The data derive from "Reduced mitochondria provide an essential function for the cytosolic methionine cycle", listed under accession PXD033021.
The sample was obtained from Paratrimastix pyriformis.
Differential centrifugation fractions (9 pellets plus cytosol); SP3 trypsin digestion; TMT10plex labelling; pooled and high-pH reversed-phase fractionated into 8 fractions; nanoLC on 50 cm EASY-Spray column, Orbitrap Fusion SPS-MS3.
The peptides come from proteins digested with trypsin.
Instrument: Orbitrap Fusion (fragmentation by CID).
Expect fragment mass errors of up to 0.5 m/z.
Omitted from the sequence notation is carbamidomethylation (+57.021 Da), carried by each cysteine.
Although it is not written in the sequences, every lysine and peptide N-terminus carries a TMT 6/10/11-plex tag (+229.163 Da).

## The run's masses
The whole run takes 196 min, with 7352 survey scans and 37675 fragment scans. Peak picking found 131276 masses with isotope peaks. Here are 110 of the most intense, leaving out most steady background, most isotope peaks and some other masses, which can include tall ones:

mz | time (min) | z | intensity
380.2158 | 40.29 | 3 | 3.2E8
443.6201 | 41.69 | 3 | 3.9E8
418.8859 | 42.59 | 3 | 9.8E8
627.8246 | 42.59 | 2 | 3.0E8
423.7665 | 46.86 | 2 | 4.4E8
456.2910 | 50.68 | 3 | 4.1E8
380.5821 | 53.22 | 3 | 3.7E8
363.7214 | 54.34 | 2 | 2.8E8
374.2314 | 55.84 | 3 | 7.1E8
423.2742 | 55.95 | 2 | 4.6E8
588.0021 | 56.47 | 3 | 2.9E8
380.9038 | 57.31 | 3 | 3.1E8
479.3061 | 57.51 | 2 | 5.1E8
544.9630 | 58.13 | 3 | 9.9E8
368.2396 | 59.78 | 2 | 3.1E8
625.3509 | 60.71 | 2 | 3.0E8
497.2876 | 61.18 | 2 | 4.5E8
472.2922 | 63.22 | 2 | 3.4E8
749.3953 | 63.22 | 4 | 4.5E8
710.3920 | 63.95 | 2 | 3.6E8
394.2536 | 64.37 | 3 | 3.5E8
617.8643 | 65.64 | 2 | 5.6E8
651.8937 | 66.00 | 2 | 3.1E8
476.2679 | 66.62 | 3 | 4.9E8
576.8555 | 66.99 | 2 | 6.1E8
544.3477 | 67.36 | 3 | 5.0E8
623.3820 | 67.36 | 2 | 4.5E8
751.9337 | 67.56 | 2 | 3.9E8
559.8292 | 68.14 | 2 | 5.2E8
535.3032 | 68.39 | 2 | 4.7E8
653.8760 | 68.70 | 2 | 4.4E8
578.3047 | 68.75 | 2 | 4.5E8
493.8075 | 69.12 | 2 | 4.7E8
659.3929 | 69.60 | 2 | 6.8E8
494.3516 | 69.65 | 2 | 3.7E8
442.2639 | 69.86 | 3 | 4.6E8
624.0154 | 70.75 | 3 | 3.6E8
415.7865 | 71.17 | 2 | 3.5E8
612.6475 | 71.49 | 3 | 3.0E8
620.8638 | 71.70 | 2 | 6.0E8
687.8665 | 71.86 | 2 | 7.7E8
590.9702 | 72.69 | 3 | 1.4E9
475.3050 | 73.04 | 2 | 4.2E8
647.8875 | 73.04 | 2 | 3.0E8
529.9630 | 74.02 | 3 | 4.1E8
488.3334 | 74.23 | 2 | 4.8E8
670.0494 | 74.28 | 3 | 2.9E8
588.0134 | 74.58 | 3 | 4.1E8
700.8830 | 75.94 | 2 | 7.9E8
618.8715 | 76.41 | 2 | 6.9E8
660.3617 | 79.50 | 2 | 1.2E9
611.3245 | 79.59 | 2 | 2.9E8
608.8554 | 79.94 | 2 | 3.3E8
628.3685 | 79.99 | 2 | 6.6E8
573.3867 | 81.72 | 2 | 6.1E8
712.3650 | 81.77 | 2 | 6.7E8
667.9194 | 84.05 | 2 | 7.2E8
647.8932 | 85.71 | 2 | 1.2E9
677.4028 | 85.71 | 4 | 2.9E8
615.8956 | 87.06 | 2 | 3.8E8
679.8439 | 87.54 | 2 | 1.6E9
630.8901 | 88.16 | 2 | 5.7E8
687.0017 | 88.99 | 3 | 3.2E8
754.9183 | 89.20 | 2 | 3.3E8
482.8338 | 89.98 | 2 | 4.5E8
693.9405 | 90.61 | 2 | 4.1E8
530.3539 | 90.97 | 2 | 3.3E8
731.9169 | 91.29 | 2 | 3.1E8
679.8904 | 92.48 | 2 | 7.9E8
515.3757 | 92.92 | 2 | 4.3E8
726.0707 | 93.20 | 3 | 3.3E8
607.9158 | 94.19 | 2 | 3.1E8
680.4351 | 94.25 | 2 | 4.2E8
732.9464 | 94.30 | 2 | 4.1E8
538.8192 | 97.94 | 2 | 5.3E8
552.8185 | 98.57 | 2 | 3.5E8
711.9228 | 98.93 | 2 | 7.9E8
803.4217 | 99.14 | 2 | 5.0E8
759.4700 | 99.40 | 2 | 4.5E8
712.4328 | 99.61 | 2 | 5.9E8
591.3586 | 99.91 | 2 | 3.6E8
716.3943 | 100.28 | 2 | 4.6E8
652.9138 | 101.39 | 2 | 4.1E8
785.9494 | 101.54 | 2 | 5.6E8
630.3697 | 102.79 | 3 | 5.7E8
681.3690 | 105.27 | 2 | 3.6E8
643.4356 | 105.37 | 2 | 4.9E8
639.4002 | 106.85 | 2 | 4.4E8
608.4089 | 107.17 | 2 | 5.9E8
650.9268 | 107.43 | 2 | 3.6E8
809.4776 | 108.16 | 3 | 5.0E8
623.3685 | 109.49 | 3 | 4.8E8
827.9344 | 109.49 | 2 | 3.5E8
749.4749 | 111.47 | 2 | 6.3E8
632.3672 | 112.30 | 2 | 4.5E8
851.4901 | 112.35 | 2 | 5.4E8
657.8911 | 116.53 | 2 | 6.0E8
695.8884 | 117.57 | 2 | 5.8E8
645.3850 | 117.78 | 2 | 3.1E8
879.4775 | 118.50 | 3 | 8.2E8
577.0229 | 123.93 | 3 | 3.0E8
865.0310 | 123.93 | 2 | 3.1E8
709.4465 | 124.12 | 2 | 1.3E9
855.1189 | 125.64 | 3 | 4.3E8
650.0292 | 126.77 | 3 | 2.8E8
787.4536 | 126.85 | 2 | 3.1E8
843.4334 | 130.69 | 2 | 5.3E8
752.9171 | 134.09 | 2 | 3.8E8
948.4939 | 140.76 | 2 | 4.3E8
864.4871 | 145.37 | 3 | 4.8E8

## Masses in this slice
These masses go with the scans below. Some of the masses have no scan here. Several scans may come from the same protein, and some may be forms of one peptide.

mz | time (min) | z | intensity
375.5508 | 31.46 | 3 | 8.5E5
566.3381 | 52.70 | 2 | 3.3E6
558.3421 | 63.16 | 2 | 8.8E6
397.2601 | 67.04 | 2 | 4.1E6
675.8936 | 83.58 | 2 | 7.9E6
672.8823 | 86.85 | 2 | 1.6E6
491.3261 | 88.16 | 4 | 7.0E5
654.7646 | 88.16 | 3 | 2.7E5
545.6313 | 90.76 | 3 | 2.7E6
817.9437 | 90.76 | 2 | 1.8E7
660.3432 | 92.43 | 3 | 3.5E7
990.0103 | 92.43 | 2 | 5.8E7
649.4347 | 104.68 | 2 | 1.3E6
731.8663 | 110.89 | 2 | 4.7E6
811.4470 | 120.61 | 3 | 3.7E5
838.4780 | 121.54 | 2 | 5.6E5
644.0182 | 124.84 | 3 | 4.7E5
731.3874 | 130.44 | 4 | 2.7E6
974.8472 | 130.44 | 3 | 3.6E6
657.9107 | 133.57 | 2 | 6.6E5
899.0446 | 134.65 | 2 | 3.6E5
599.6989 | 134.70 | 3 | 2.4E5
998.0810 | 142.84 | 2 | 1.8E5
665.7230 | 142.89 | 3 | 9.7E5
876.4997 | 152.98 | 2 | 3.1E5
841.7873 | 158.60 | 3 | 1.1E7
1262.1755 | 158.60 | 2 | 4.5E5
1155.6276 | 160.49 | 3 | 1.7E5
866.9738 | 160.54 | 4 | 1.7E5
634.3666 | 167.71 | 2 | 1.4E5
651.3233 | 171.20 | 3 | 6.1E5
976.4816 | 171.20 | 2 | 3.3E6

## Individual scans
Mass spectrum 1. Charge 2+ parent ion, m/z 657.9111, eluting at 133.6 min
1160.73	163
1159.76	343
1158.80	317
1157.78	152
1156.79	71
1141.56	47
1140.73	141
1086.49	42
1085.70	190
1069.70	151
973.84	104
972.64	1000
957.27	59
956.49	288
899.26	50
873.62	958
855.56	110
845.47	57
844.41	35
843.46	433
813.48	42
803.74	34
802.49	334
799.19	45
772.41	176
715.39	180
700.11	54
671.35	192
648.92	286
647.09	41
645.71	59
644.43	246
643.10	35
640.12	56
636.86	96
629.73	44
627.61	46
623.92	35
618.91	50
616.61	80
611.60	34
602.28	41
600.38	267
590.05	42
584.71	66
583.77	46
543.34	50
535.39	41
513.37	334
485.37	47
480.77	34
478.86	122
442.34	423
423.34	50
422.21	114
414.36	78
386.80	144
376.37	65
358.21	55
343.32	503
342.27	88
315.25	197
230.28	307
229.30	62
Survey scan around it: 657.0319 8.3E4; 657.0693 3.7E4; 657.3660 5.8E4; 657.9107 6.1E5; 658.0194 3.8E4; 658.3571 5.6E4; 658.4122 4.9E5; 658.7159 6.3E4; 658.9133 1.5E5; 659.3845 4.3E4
Fragment ions:
  543.34 y5
  600.38 y6 +G
  671.35 y7 +A
  802.49 y8 +M
  873.62 y9 +A
  972.64 y10 +V
  343.32 b1 +L
  442.34 b2 +V
  513.37 b3 +A
  644.43 b4 +M
  715.39 b5 +A
  772.41 b6 +G
  843.46 b7 +A
  956.49 b8 +L
  1069.70 b9 +L
  1140.73 b10 +A
  342.27 y3-NH3
  315.25 a1
  414.36 a2
  485.37 a3
  648.92 prec-H2O²⁺
  844.41 b7 13C
  1141.56 b10 13C
Likeliest peptide: LVAMAGALLAR (99%)

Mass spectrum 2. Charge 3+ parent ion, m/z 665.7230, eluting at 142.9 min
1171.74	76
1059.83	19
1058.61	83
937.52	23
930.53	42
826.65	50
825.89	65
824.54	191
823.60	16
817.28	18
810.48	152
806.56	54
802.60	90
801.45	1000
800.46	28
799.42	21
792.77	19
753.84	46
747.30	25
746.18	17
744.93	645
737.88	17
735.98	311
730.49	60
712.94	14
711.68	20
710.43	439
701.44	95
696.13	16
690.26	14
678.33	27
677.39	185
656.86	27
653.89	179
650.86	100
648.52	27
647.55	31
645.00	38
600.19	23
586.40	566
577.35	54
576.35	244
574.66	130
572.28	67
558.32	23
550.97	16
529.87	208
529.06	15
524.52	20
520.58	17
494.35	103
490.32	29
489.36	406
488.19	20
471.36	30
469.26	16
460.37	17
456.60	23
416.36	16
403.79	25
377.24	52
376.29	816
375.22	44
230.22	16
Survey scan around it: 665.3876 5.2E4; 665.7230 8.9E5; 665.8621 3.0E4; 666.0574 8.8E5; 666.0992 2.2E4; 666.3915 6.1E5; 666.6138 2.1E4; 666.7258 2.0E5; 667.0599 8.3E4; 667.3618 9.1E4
Fragment ions:
  376.29 y1 +K
  489.36 y2 +I
  576.35 y3 +S
  677.39 y4 +T
  824.54 y5 +F
  937.52 y6 +I
  572.28 b4
  730.49 b6 +GT
  930.53 b8 +SI
  494.35 b9²⁺ +G
  1058.61 b10 +A
  529.87 b10²⁺
  1171.74 b11 +I
  586.40 b11²⁺
  710.43 b13²⁺ +FT
  810.48 b15²⁺ +SI
  471.36 y2-H2O
  558.32 y3-H2O
  806.56 y5-H2O
  524.52 y8-H2O²⁺
  799.42 b7-H2O
  650.86 b12-H2O²⁺
  701.44 b13-H2O²⁺
  744.93 b14-H2O²⁺
  801.45 b15-H2O²⁺
  377.24 y1 13C
  490.32 y2 13C
  678.33 y4 13C
Likeliest peptide: ADGVGTSIGAIFTSIK (99%)

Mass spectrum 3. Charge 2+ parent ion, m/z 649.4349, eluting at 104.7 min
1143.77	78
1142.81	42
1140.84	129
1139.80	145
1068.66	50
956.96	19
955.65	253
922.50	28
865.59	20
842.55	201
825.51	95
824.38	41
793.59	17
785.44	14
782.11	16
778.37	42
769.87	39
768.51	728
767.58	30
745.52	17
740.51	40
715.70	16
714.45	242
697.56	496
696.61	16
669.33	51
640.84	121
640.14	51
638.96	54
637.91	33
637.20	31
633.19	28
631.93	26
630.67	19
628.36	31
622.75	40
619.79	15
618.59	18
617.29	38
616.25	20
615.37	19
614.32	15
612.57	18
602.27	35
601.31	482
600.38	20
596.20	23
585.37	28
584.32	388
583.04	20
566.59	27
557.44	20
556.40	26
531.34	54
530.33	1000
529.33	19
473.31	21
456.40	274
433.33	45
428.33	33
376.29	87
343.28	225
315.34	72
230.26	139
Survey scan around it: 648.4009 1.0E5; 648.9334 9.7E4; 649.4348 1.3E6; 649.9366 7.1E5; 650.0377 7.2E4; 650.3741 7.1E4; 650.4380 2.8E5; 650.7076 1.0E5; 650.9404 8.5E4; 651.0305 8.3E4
Fragment ions:
  376.29 y1 +K
  433.33 y2 +G
  530.33 y3 +P
  601.31 y4 +A
  714.45 y5 +L
  842.55 y6 +Q
  955.65 y7 +L
  343.28 b1 +L
  456.40 b2 +L
  584.32 b3 +Q
  697.56 b4 +L
  768.51 b5 +A
  865.59 b6 +P
  922.50 b7 +G
  825.51 y6-NH3
  315.34 a1
  428.33 a2
  556.40 a3
  740.51 a5
  531.34 y3 13C
  585.37 b3 13C
  602.27 y4 13C
Likeliest peptide: LLQLAPGK (99%)

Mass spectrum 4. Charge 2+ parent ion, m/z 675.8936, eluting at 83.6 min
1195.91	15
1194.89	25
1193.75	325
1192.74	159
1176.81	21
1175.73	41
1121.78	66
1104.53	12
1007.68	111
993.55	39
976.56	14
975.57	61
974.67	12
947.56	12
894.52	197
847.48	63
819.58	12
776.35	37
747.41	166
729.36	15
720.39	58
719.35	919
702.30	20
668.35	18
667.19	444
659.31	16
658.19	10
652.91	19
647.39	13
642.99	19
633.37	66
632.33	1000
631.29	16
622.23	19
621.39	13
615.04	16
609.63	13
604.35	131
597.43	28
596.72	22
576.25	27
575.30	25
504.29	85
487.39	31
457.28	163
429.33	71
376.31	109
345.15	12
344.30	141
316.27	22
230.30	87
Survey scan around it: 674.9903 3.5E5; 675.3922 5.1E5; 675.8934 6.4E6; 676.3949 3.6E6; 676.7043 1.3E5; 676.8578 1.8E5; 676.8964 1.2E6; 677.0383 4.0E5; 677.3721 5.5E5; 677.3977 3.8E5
Fragment ions:
  376.31 y1 +K
  504.29 y2 +Q
  575.30 y3 +A
  632.33 y4 +G
  747.41 y5 +D
  894.52 y6 +F
  1007.68 y7 +L
  344.30 b1 +N
  457.28 b2 +L
  604.35 b3 +F
  719.35 b4 +D
  776.35 b5 +G
  847.48 b6 +A
  975.57 b7 +Q
  487.39 y2-NH3
  316.27 a1
  429.33 a2
  576.25 a3
  667.19 prec-H2O²⁺
  633.37 y4 13C
  720.39 b4 13C
  976.56 b7 13C
Likeliest peptide: NLFDGAQK (99%)

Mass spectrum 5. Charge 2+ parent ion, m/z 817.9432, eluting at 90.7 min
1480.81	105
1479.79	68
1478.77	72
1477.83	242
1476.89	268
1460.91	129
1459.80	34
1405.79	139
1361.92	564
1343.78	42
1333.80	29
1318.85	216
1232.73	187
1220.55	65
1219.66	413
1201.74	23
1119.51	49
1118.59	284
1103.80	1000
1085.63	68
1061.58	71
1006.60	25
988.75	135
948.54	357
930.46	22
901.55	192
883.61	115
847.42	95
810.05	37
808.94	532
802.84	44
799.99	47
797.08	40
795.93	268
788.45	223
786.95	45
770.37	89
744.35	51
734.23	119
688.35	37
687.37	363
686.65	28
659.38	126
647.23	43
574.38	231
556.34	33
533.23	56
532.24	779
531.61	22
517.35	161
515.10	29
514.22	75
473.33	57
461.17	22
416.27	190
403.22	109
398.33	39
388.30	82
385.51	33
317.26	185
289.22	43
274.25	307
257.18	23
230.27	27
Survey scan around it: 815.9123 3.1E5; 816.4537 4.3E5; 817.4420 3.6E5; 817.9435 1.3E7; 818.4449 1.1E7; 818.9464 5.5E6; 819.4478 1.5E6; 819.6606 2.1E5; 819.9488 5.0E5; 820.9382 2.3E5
Fragment ions:
  274.25 y2 +VR
  403.22 y3 +E
  532.24 y4 +E
  647.23 y5 +D
  734.23 y6 +S
  847.42 y7 +L
  948.54 y8 +T
  1061.58 y9 +I
  1118.59 y10 +G
  1219.66 y11 +T
  1318.85 y12 +V
  317.26 b1 +S
  416.27 b2 +V
  517.35 b3 +T
  574.38 b4 +G
  687.37 b5 +I
  788.45 b6 +T
  901.55 b7 +L
  988.75 b8 +S
  1103.80 b9 +D
  1232.73 b10 +E
  1361.92 b11 +E
  1460.91 b12 +V
  257.18 y2-NH3
  514.22 y4-H2O
  930.46 y8-H2O
  1201.74 y11-H2O
  398.33 b2-H2O
  556.34 b4-H2O
  883.61 b7-H2O
  1085.63 b9-H2O
  1343.78 b11-H2O
  289.22 a1
  388.30 a2
  659.38 a5
  1333.80 a11
  808.94 prec-H2O²⁺
  515.10 y4-H2O 13C
  533.23 y4 13C
  688.35 b5 13C
  1119.51 y10 13C
  1220.55 y11 13C
Likeliest peptide: SVTGITLSDEEVR (99%)

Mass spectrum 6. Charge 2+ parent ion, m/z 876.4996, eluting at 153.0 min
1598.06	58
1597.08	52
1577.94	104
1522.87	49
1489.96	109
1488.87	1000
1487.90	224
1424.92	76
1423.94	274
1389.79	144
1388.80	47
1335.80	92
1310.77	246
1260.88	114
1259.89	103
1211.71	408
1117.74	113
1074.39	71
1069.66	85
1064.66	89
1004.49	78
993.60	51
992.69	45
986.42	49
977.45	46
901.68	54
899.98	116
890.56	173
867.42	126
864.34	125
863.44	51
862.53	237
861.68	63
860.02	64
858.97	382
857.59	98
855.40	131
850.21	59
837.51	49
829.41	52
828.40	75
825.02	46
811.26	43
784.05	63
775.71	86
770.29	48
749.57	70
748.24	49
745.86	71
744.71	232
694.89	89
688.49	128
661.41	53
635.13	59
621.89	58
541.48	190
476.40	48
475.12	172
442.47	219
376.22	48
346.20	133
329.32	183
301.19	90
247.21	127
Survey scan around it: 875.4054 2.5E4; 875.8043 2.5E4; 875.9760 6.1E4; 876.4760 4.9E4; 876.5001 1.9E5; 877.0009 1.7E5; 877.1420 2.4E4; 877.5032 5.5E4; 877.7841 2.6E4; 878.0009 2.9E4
Fragment ions:
  862.53 y7
  977.45 y8 +D
  1064.66 y9 +S
  1211.71 y10 +F
  1310.77 y11 +V
  1423.94 y12 +L
  329.32 b1 +V
  442.47 b2 +L
  541.48 b3 +V
  688.49 b4 +F
  775.71 b5 +S
  890.56 b6 +D
  1117.74 b8 +NL
  1335.80 b10 +FA
  1577.94 b12 +LE
  301.19 a1
  867.42 prec-H2O²⁺
  863.44 y7 13C
  1424.92 y12 13C
Likeliest peptide: VLVFSDNLFALER (99%)

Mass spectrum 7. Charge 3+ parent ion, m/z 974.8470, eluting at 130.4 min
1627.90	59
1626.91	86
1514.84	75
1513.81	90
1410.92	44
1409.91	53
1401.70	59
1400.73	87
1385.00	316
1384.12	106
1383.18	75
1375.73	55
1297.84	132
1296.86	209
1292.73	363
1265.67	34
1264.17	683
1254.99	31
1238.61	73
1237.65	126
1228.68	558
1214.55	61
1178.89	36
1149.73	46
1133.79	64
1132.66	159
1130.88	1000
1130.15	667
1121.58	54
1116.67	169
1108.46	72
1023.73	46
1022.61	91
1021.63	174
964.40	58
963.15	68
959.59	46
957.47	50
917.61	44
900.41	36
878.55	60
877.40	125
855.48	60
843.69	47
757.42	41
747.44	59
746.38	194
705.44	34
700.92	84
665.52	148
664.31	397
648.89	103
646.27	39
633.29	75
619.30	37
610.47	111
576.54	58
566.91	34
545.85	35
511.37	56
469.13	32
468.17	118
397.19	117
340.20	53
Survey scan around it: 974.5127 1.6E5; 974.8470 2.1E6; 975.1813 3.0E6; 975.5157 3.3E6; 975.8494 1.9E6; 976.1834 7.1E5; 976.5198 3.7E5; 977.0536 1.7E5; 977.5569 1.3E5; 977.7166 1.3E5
Fragment ions:
  397.19 y4
  468.17 y5 +A
  664.31 y7 +PV
  1149.73 y9 +QK
  1296.86 y10 +F
  648.89 y10²⁺
  1409.91 y11 +I
  705.44 y11²⁺
  843.69 y13²⁺ +YL
  576.54 b4
  633.29 b5 +G
  746.38 b6 +I
  877.40 b7 +M
  1108.46 b10 +SGS
  1237.65 b11 +E
  1400.73 b12 +Y
  700.92 b12²⁺
  1513.81 b13 +L
  757.42 b13²⁺
  1626.91 b14 +I
  1130.15 b17²⁺ +FQK
  1178.89 b18²⁺ +P
  1264.17 b20²⁺ +VA
  1384.12 b23²⁺ +GPS
  1132.66 y9-NH3
  1021.63 y8 or b9
  469.13 y5 13C
  747.44 b6 13C
  1133.79 y9-NH3 13C
  1238.61 b11 13C
  1297.84 y10 13C
  1401.70 b12 13C
  1410.92 y11 13C
  1514.84 b13 13C
  1627.90 b14 13C
Likeliest peptide: AGSMGIMSGSEYLIFQKPVAGPSH (99%)

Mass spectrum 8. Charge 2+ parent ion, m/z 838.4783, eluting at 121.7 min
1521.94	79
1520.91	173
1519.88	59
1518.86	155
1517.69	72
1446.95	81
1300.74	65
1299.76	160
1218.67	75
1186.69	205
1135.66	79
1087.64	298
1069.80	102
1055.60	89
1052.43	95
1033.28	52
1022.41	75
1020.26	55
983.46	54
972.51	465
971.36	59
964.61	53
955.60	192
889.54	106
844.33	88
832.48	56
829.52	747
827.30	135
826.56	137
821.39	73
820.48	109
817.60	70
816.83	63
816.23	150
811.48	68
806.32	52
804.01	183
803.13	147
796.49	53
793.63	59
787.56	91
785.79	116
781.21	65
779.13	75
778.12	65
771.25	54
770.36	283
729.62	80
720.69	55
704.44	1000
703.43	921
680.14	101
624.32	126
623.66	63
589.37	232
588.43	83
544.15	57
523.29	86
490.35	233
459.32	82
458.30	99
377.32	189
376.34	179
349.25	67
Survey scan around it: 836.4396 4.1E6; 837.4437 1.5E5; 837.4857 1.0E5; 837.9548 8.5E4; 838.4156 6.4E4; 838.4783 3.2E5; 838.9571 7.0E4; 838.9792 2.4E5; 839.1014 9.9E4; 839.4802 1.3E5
Fragment ions:
  376.34 y1 +K
  523.29 y2 +F
  624.32 y3 +T
  787.56 y4 +Y
  972.51 y6 +QG
  1087.64 y7 +D
  1186.69 y8 +V
  1299.76 y9 +L
  377.32 b1 +F
  490.35 b2 +L
  589.37 b3 +V
  704.44 b4 +D
  832.48 b5 +Q
  889.54 b6 +G
  1300.74 b9 +YTF
  826.56 y5-H2O
  955.60 y6-NH3
  1135.66 b8-H2O
  349.25 a1
  829.52 prec-H2O²⁺
Likeliest peptide: FLVDQGYTFK (99%)

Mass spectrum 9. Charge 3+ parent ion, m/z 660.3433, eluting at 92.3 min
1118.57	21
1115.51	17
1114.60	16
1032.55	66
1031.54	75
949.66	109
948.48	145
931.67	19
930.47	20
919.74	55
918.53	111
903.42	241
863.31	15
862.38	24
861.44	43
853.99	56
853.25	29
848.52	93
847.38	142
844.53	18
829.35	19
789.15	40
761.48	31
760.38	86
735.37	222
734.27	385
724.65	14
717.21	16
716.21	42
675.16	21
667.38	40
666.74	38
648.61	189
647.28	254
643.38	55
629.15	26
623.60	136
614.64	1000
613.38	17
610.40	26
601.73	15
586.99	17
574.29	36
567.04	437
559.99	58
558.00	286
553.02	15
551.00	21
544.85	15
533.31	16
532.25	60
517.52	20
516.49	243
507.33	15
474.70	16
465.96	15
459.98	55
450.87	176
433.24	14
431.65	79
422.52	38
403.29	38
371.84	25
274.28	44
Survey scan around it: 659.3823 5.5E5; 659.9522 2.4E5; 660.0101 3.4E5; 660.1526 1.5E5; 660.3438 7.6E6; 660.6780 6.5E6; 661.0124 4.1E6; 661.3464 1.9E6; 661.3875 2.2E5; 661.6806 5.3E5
Relative to scan 5, the neutral mass is about 344.14 Da heavier. The peaks in common include scan 5's y2, y3, y4, y5, y6, y7, y8 and y10. Moved by the same mass: scan 5's b2 to 760.38 (b6 here), b3 to 861.44 (b7 here), b4 to 918.53 (b8 here), b5 to 1031.54 (b9 here).
Fragment ions:
  274.28 y2 +VR
  403.29 y3 +E
  532.25 y4 +E
  647.28 y5 +D
  734.27 y6 +S
  847.38 y7 +L
  948.48 y8 +T
  1118.57 y10 +GI
  559.99 y10²⁺
  610.40 y11²⁺ +T
  574.29 b4
  760.38 b6 +SV
  861.44 b7 +T
  918.53 b8 +G
  1031.54 b9 +I
  516.49 b9²⁺
  567.04 b10²⁺ +T
  623.60 b11²⁺ +L
  903.42 b16²⁺
  716.21 y6-H2O
  930.47 y8-H2O
  643.38 b5-H2O
  450.87 b8-H2O²⁺
  558.00 b10-H2O²⁺
  614.64 b11-H2O²⁺
  533.31 y4 13C
  717.21 y6-H2O 13C
  735.37 y6 13C
  761.48 b6 13C
  848.52 y7 13C
  862.38 b7 13C
  949.66 y8 13C
Likeliest peptide: ESGASVTGITLSDEEVR (99%)

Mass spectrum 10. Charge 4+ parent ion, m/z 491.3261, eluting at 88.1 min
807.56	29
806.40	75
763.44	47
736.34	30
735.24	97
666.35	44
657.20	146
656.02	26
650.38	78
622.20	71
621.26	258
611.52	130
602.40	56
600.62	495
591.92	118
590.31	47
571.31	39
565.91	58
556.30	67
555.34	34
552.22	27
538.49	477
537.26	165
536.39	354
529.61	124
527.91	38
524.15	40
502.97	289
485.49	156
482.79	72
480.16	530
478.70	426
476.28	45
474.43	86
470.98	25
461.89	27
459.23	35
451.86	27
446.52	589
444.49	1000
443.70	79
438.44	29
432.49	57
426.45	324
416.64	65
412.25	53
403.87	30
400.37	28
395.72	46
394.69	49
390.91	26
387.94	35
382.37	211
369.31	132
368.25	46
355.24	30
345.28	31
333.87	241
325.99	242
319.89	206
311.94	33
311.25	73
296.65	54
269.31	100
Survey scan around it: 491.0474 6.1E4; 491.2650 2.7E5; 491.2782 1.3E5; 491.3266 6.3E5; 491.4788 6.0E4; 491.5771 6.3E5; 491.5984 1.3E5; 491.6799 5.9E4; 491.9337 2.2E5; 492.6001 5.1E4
Fragment ions:
  444.49 y4²⁺
  480.16 y5²⁺ +A
  536.39 y6²⁺ +L
  600.62 y7²⁺ +Q
  657.20 y8²⁺ +L
  400.37 b2 +VA
  269.31 b3²⁺ +H
  650.38 b4 +L
  325.99 b4²⁺
  763.44 b5 +L
  446.52 b6²⁺ +Q
  502.97 b7²⁺ +L
  538.49 b8²⁺ +A
  382.37 b5²⁺ or b2-H2O
Likeliest peptide: VAHLLQLAPGKK (99%)

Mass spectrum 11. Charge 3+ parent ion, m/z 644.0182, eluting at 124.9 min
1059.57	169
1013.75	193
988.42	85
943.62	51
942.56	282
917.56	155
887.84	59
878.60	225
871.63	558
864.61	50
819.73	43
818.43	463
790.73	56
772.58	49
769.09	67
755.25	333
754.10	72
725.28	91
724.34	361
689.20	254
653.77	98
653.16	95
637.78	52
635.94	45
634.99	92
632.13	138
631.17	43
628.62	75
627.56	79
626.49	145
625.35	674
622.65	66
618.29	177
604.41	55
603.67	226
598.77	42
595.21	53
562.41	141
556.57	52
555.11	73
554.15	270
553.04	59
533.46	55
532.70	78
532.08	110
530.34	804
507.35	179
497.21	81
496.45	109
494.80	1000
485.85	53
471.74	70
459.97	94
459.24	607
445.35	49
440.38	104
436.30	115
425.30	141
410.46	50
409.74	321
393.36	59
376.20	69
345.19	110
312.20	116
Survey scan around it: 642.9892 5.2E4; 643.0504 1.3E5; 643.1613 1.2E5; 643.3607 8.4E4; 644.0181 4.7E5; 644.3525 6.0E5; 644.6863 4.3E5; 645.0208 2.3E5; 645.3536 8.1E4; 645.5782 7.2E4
Fragment ions:
  312.20 y2 +HR
  425.30 y3 +L
  554.15 y4 +E
  625.35 y5 +A
  724.34 y6 +V
  871.63 y7 +F
  436.30 y7²⁺
  942.56 y8 +A
  471.74 y8²⁺
  1013.75 y9 +A
  507.35 y9²⁺
  393.36 b1 +Y
  618.29 b3 +PQ
  818.43 b5 +AE
  409.74 b5²⁺
  917.56 b6 +V
  459.24 b6²⁺
  988.42 b7 +A
  494.80 b7²⁺
  1059.57 b8 +A
  530.34 b8²⁺
  653.77 b10²⁺ +FV
  878.60 b14²⁺
  485.85 b7-H2O²⁺
  689.20 b11²⁺ or b4
  555.11 y4 13C
  626.49 y5 13C
  725.28 y6 13C
  943.62 y8 13C
Likeliest peptide: YPQAEVAAFVAELHR (99%)

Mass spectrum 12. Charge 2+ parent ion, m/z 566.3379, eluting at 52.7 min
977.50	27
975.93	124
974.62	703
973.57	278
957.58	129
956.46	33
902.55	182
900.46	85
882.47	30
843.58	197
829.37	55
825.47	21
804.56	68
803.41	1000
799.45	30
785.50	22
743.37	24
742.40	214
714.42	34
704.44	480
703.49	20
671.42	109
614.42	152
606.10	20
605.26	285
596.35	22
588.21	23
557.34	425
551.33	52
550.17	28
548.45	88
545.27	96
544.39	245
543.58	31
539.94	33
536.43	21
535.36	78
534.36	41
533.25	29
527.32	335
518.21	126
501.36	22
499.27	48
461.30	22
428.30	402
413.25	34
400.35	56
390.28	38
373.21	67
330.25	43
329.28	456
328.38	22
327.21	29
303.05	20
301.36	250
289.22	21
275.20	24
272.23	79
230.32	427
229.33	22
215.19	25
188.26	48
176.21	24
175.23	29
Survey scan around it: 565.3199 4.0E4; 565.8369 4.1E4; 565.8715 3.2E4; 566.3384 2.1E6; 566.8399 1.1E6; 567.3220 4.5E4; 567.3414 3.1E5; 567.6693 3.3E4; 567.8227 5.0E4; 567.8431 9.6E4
Fragment ions:
  175.23 y1 +R
  289.22 y3 +GG
  390.28 y4 +T
  461.30 y5 +A
  518.21 y6 +G
  605.26 y7 +S
  704.44 y8 +V
  803.41 y9 +V
  329.28 b1 +V
  428.30 b2 +V
  527.32 b3 +V
  614.42 b4 +S
  671.42 b5 +G
  742.40 b6 +A
  843.58 b7 +T
  900.46 b8 +G
  957.58 b9 +G
  215.19 y2-NH3
  373.21 y4-NH3
  588.21 y7-NH3
  785.50 y9-H2O
  596.35 b4-H2O
  825.47 b7-H2O
  882.47 b8-H2O
  301.36 a1
  400.35 a2
  499.27 a3
  714.42 a6
  557.34 prec-H2O²⁺
  606.10 y7 13C
  743.37 b6 13C
  804.56 y9 13C
Likeliest peptide: VVVSGATGGR (99%)

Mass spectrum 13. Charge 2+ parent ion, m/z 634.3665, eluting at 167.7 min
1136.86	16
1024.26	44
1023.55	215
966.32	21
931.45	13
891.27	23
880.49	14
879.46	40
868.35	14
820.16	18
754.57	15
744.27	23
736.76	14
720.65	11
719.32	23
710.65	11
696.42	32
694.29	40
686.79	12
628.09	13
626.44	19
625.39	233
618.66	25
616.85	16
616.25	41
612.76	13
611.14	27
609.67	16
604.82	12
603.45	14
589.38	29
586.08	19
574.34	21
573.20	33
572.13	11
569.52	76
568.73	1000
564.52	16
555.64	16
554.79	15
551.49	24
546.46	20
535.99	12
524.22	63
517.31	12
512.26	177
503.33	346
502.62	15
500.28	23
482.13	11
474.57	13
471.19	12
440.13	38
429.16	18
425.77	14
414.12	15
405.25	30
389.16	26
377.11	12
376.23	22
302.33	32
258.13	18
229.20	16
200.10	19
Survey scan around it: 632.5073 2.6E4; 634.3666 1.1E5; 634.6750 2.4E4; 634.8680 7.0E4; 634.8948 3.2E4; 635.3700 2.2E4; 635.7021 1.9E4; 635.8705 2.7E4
Fragment ions:
  302.33 y3 +GLL
  389.16 y4 +S
  744.27 y9
  891.27 y10 +F
  524.22 b2 +FF
  694.29 b4 +LG
  879.46 b7 +GGA
  966.32 b8 +S
  1023.55 b9 +G
  625.39 prec-H2O²⁺
  880.49 b7 13C
Likeliest peptide: FFLGGGASGLL (99%)

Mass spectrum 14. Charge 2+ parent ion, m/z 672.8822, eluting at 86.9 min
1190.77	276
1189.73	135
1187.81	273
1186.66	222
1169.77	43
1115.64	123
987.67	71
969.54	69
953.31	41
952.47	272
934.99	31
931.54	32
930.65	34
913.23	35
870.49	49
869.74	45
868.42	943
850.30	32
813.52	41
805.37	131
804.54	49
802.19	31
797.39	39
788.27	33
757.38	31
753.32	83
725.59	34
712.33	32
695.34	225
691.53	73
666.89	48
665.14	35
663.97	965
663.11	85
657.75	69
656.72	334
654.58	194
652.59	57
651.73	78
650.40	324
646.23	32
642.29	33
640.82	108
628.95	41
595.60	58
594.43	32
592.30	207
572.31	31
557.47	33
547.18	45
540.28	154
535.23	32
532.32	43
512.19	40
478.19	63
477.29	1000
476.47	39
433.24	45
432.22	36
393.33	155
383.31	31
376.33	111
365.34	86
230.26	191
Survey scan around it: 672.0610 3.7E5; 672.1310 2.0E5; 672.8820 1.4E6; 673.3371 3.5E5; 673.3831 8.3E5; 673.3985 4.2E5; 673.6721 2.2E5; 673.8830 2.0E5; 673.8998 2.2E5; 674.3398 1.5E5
Fragment ions:
  376.33 y1 +K
  477.29 y2 +T
  592.30 y3 +D
  691.53 y4 +V
  805.37 y5 +N
  952.47 y6 +F
  393.33 b1 +Y
  540.28 b2 +F
  654.58 b3 +N
  753.32 b4 +V
  868.42 b5 +D
  969.54 b6 +T
  850.30 b5-H2O
  365.34 a1
  512.19 a2
  663.97 prec-H2O²⁺
  478.19 y2 13C
  953.31 y6 13C
Likeliest peptide: YFNVDTK (99%)

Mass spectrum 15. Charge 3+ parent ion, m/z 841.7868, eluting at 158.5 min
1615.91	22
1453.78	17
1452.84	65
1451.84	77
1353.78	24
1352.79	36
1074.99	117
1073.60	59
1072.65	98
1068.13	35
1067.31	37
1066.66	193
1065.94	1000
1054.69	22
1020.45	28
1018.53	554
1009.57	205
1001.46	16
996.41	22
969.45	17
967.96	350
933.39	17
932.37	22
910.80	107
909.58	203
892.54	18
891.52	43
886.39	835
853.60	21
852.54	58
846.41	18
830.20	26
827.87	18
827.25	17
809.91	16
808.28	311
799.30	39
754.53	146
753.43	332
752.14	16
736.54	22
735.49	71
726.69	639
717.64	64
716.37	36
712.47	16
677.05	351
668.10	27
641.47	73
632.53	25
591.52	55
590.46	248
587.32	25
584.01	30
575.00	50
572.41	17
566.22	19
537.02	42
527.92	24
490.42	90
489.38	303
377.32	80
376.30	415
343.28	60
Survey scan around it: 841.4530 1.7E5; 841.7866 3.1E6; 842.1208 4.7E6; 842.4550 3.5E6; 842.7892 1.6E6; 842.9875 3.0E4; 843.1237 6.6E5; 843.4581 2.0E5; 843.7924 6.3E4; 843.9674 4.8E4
Fragment ions:
  376.30 y1 +K
  489.38 y2 +L
  590.46 y3 +T
  753.43 y4 +Y
  852.54 y5 +V
  909.58 y6 +G
  1072.65 y7 +Y
  537.02 y7²⁺
  343.28 b1 +L
  587.32 b3 +PF
  716.37 b4 +E
  932.37 b6 +ES
  641.47 b9²⁺ +SFD
  1352.79 b10 +A
  677.05 b10²⁺
  1451.84 b11 +V
  726.69 b11²⁺
  808.28 b12²⁺ +Y
  886.39 b14²⁺ +GV
  967.96 b15²⁺ +Y
  1074.99 b17²⁺ +TL
  735.49 y4-H2O
  891.52 y6-H2O
  1054.69 y7-H2O
  632.53 b9-H2O²⁺
  377.32 y1 13C
  490.42 y2 13C
  591.52 y3 13C
  754.53 y4 13C
  853.60 y5 13C
  892.54 y6-H2O 13C
  933.39 b6 13C
  1073.60 y7 13C
  1353.78 b10 13C
  1452.84 b11 13C
Likeliest peptide: LPFEESSFDAVYGVYTLK (99%)

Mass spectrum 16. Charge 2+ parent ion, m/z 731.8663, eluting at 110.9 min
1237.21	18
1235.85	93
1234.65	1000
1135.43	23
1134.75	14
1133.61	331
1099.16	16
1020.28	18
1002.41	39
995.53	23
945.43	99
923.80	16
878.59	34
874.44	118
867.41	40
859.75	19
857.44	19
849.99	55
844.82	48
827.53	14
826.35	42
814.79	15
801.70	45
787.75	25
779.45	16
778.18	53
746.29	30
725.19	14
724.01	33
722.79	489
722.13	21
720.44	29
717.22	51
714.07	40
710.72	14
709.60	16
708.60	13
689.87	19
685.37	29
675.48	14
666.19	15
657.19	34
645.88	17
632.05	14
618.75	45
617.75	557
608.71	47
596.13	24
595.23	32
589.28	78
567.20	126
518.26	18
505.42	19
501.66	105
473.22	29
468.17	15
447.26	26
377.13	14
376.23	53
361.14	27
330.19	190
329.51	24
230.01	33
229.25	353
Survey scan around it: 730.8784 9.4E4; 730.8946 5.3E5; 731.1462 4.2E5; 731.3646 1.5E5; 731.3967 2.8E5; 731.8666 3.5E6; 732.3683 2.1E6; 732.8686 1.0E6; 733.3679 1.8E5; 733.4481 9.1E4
Fragment ions:
  229.25 y2 +PL
  589.28 y6
  717.22 y7 +Q
  473.22 b2 +QD
  746.29 b4 +CI
  874.44 b5 +Q
  945.43 b6 +A
  1002.41 b7 +G
  1133.61 b8 +M
  1234.65 b9 +T
  330.19 y3 or a1
  722.79 prec-H2O²⁺
  1134.75 b8 13C
Likeliest peptide: QDCIQAGMTPL (99%)

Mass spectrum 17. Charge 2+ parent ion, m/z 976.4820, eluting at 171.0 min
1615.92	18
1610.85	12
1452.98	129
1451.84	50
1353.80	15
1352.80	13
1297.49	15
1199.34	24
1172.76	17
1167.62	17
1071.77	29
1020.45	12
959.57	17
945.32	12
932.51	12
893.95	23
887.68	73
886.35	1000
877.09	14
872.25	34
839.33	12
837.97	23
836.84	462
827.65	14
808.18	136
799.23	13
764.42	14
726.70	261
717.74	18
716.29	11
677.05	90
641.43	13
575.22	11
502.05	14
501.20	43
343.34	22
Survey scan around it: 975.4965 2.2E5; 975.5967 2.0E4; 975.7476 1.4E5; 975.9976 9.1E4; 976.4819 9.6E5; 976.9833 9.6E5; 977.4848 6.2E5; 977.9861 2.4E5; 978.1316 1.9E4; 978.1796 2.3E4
Compared with scan 15, this peptide measures about 571.39 Da lighter. The peaks in common include scan 15's b1, b10 and b11. Shifted by that mass: that scan's y7 to 501.20 (y4 here).
Fragment ions:
  501.20 y4
  343.34 b1 +L
  1352.80 b10
  1451.84 b11 +V
  502.05 y4 13C
Likeliest peptide: LPFEESSFDAVYGVY (90%)

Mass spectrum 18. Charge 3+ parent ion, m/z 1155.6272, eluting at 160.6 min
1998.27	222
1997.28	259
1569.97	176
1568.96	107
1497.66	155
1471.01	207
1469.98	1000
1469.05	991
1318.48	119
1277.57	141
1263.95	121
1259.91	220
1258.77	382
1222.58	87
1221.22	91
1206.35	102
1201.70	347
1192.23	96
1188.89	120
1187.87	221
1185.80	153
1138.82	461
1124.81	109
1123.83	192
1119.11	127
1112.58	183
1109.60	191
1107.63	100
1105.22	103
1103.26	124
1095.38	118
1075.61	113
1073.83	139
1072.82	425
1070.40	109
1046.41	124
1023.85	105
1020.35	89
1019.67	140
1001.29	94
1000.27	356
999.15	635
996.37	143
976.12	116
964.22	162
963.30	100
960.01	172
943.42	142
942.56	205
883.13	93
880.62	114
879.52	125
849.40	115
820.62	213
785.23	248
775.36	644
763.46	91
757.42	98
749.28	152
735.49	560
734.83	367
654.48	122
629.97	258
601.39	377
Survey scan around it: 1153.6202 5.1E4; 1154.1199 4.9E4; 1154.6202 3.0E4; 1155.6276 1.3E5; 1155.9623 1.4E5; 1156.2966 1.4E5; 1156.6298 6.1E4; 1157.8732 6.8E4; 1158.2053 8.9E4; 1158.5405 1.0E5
Fragment ions:
  654.48 y6
  879.52 y8 +PQ
  1201.70 y11 +PPQ
  601.39 y11²⁺
  1258.77 y12 +G
  629.97 y12²⁺
  1469.05 y14 +PI
  1020.35 y20²⁺
  775.36 b5
  1072.82 b8 +PSL
  1187.87 b9 +D
  1568.96 b14
  785.23 b14²⁺
  942.56 b17²⁺ +EEG
  1997.28 b18 +I
  999.15 b18²⁺
  1095.38 b20-H2O²⁺
  1123.83 b21-H2O²⁺
  1469.98 a13
  1073.83 b8 13C
  1188.89 b9 13C
  1259.91 y12 13C
  1998.27 b18 13C
Likeliest peptide: M(+15.99)VDALPSLDPAAAAEEGIPIGPPQPQPVLGLR (90%)

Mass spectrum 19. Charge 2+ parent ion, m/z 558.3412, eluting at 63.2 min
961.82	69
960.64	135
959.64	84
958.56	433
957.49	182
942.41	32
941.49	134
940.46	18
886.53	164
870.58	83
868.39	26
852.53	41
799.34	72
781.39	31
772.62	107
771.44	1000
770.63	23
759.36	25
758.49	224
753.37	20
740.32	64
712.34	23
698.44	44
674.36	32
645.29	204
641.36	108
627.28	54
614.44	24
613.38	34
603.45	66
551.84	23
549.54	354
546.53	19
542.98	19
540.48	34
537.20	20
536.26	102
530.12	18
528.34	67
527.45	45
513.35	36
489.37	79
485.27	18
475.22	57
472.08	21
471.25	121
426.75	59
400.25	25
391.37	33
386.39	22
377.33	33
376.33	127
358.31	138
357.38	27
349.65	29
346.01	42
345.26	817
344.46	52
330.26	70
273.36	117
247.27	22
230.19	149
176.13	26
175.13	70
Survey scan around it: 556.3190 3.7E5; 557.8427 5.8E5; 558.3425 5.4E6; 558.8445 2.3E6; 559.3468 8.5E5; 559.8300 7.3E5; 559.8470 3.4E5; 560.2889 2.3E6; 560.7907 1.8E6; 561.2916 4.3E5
Fragment ions:
  175.13 y1 +R
  475.22 y5
  645.29 y7 +GL
  758.49 y8 +L
  358.31 b1 +Q
  471.25 b2 +L
  528.34 b3 +G
  641.36 b4 +L
  698.44 b5 +G
  799.34 b6 +T
  870.58 b7 +A
  941.49 b8 +A
  400.25 y4-H2O
  627.28 y7-H2O
  740.32 y8-H2O
  781.39 b6-H2O
  852.53 b7-H2O
  330.26 a1
  613.38 a4
  771.44 a6
  549.54 prec-H2O²⁺
  472.08 b2 13C
  759.36 y8 13C
  942.41 b8 13C
Likeliest peptide: QLGLGTAAR (98%)

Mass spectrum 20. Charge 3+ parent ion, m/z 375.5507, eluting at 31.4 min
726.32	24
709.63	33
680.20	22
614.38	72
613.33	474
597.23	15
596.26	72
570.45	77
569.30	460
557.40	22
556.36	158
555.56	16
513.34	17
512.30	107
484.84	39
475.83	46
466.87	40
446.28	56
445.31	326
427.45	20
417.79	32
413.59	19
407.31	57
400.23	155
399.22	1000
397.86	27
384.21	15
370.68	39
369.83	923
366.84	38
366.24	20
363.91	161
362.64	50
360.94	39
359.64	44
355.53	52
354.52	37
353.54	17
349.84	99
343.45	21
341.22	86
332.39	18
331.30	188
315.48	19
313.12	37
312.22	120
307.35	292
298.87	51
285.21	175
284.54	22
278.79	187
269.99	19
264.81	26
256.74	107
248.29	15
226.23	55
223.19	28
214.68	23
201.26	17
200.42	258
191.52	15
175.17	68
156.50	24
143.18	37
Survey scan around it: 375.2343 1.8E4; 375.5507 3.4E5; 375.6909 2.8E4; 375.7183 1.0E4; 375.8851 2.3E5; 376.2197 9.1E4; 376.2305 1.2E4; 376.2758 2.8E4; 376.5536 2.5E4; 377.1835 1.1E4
Fragment ions:
  175.17 y1 +R
  312.22 y2 +H
  399.22 y3 +S
  200.42 y3²⁺
  512.30 y4 +I
  256.74 y4²⁺
  569.30 y5 +G
  285.21 y5²⁺
  397.86 y7²⁺ +PQ
  331.30 b1 +T
  556.36 b3 +PQ
  278.79 b3²⁺
  613.33 b4 +G
  307.35 b4²⁺
  363.91 b5²⁺ +I
  407.31 b6²⁺ +S
  475.83 b7²⁺ +H
  369.83 prec-H2O³⁺
  400.23 y3 13C
  513.34 y4 13C
  557.40 b3 13C
  570.45 y5 13C
  614.38 b4 13C
Likeliest peptide: TPQGISHR (99%)

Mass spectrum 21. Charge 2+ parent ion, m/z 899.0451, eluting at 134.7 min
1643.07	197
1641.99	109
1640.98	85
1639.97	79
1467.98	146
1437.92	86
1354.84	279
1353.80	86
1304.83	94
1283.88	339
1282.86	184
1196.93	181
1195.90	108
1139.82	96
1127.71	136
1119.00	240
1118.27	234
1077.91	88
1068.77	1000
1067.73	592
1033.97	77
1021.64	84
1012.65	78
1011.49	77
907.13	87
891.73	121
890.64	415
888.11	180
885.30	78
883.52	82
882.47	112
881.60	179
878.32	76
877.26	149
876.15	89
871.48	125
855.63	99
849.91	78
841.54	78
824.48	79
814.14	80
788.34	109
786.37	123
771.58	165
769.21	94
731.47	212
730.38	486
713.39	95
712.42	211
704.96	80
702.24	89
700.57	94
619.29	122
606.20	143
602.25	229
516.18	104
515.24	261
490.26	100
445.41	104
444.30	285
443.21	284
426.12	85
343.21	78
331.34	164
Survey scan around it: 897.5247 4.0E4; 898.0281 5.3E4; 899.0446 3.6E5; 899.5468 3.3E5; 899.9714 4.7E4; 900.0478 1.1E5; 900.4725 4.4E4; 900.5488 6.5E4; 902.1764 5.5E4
Fragment ions:
  786.37 y7
  1067.73 y10 +PAL
  1195.90 y11 +Q
  1282.86 y12 +S
  1353.80 y13 +A
  331.34 b1 +T
  444.30 b2 +L
  515.24 b3 +A
  602.25 b4 +S
  730.38 b5 +Q
  1011.49 b8 +PAL
  1139.82 b9 +Q
  343.21 y3-H2O
  426.12 b2-H2O
  712.42 b5-H2O
  881.60 y8-H2O or b7-NH3
  445.41 b2 13C
  516.18 b3 13C
  731.47 b5 13C
Likeliest peptide: TLASQPALQALLSVR (99%)

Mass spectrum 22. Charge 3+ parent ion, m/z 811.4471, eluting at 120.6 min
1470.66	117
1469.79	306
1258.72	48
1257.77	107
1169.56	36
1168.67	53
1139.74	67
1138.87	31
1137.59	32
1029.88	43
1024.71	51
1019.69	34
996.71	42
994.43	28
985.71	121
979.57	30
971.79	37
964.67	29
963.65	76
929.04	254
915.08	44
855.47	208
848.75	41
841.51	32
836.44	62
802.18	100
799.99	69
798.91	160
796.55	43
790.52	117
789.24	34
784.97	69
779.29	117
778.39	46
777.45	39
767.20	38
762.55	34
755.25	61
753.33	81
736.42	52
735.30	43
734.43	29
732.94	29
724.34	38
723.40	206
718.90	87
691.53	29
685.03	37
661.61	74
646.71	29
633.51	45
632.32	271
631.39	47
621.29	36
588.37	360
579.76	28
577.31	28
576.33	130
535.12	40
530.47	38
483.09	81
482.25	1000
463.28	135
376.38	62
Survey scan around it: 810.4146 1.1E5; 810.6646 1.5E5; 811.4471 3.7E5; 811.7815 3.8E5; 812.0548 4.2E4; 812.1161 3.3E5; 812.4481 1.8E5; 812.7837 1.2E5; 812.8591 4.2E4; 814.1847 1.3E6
Fragment ions:
  376.38 y1 +K
  463.28 y2 +S
  576.33 y3 +I
  723.40 y4 +F
  836.44 y5 +L
  996.71 y6 +C
  1257.77 y8 +FN
  1469.79 y10 +PD
  734.43 b2 +FK
  848.75 b3 +N
  963.65 b4 +D
  482.25 b4²⁺
  588.37 b6²⁺ +PD
  718.90 b8²⁺ +FN
  798.91 b9²⁺ +C
  855.47 b10²⁺ +L
  929.04 b11²⁺ +F
  985.71 b12²⁺ +I
  979.57 y6-NH3
  577.31 y3 13C
  724.34 y4 13C
  964.67 b4 13C
  1258.72 y8 13C
  1470.66 y10 13C
Likeliest peptide: FKNDPDFNCLFISK (99%)

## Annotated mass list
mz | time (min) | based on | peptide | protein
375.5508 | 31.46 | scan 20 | TPQGISHR | Sorting assembly machinery 50 kDa subunit (A0ABQ8UW53)
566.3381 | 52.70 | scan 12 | VVVSGATGGR | Sorting assembly machinery 50 kDa subunit (A0ABQ8UW53)
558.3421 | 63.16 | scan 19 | QLGLGTAAR | Sorting assembly machinery 50 kDa subunit (A0ABQ8UW53)
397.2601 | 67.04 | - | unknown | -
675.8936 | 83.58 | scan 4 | NLFDGAQK | Sorting assembly machinery 50 kDa subunit (A0ABQ8UW53)
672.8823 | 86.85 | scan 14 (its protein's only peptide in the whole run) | YFNVDTK | Protein YIPF (A0ABQ8UPL1) (rests on one peptide)
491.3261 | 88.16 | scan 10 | VAHLLQLAPGKK | Sterol 4-C-methyltransferase strm-1 (A0ABQ8UBX8)
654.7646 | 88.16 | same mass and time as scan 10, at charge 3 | VAHLLQLAPGKK | Sterol 4-C-methyltransferase strm-1 (A0ABQ8UBX8)
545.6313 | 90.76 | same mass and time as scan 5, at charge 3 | SVTGITLSDEEVR | Sterol 4-C-methyltransferase strm-1 (A0ABQ8UBX8)
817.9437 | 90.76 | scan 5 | SVTGITLSDEEVR | Sterol 4-C-methyltransferase strm-1 (A0ABQ8UBX8)
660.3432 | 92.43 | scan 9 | ESGASVTGITLSDEEVR | Sterol 4-C-methyltransferase strm-1 (A0ABQ8UBX8)
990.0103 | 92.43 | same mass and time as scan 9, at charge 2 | ESGASVTGITLSDEEVR | Sterol 4-C-methyltransferase strm-1 (A0ABQ8UBX8)
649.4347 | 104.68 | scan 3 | LLQLAPGK | Sterol 4-C-methyltransferase strm-1 (A0ABQ8UBX8)
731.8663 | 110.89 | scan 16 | QDCIQAGMTPL | Sterol 4-C-methyltransferase strm-1 (A0ABQ8UBX8)
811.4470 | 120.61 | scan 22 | FKNDPDFNCLFISK | DNA 3'-5' helicase (A0ABQ8UBD3)
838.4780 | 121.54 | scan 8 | FLVDQGYTFK | DNA 3'-5' helicase (A0ABQ8UBD3)
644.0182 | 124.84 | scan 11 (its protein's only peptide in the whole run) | YPQAEVAAFVAELHR | Maltase (A0ABQ8UFK0) (rests on one peptide)
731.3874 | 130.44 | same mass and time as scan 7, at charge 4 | AGSMGIMSGSEYLIFQKPVAGPSH | Sterol 4-C-methyltransferase strm-1 (A0ABQ8UBX8)
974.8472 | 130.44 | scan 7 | AGSMGIMSGSEYLIFQKPVAGPSH | Sterol 4-C-methyltransferase strm-1 (A0ABQ8UBX8)
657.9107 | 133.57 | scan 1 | LVAMAGALLAR | CUE domain-containing protein (A0ABQ8UIP9)
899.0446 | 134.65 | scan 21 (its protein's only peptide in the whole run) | TLASQPALQALLSVR | Non-specific serine/threonine protein kinase (A0ABQ8UMX0) (rests on one peptide)
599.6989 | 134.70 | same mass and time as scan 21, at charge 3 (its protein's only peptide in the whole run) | TLASQPALQALLSVR | Non-specific serine/threonine protein kinase (A0ABQ8UMX0) (rests on one peptide)
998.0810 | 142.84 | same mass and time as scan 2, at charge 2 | ADGVGTSIGAIFTSIK | CUE domain-containing protein (A0ABQ8UIP9)
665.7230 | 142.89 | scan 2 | ADGVGTSIGAIFTSIK | CUE domain-containing protein (A0ABQ8UIP9)
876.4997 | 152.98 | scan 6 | VLVFSDNLFALER | DNA 3'-5' helicase (A0ABQ8UBD3)
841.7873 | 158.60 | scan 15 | LPFEESSFDAVYGVYTLK | Sterol 4-C-methyltransferase strm-1 (A0ABQ8UBX8)
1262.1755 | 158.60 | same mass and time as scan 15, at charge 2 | LPFEESSFDAVYGVYTLK | Sterol 4-C-methyltransferase strm-1 (A0ABQ8UBX8)
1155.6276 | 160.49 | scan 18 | M(+15.99)VDALPSLDPAAAAEEGIPIGPPQPQPVLGLR | Sorting assembly machinery 50 kDa subunit (A0ABQ8UW53)
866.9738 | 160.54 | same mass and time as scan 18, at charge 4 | M(+15.99)VDALPSLDPAAAAEEGIPIGPPQPQPVLGLR | Sorting assembly machinery 50 kDa subunit (A0ABQ8UW53)
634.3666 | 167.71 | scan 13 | FFLGGGASGLL | Sorting assembly machinery 50 kDa subunit (A0ABQ8UW53)
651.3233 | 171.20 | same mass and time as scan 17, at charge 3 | LPFEESSFDAVYGVY | Sterol 4-C-methyltransferase strm-1 (A0ABQ8UBX8)
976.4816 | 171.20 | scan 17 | LPFEESSFDAVYGVY | Sterol 4-C-methyltransferase strm-1 (A0ABQ8UBX8)

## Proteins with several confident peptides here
- Scans 1 and 2: 2 peptides of CUE domain-containing protein (PAPYR_6616, A0ABQ8UIP9). These scans cover residues 287-302 and 417-427 of its 923 residues.
- Scans 3, 5, 7, 9, 10, 15, 16 and 17: 8 peptides of Sterol 4-C-methyltransferase strm-1 (PAPYR_9081, A0ABQ8UBX8). These scans cover residues 107-118, 136-152, 177-194, 260-270 and 336-359 of its 359 residues.
- Scans 4, 12, 13, 18, 19 and 20: 6 peptides of Sorting assembly machinery 50 kDa subunit (PAPYR_705, A0ABQ8UW53). These scans cover residues 6-15, 114-121, 193-201, 223-254, 309-316 and 380-390 of its 506 residues.
- Scans 6, 8 and 22: 3 peptides of DNA 3'-5' helicase (PAPYR_10231, A0ABQ8UBD3). These scans cover residues 691-703, 729-742 and 810-819 of its 948 residues.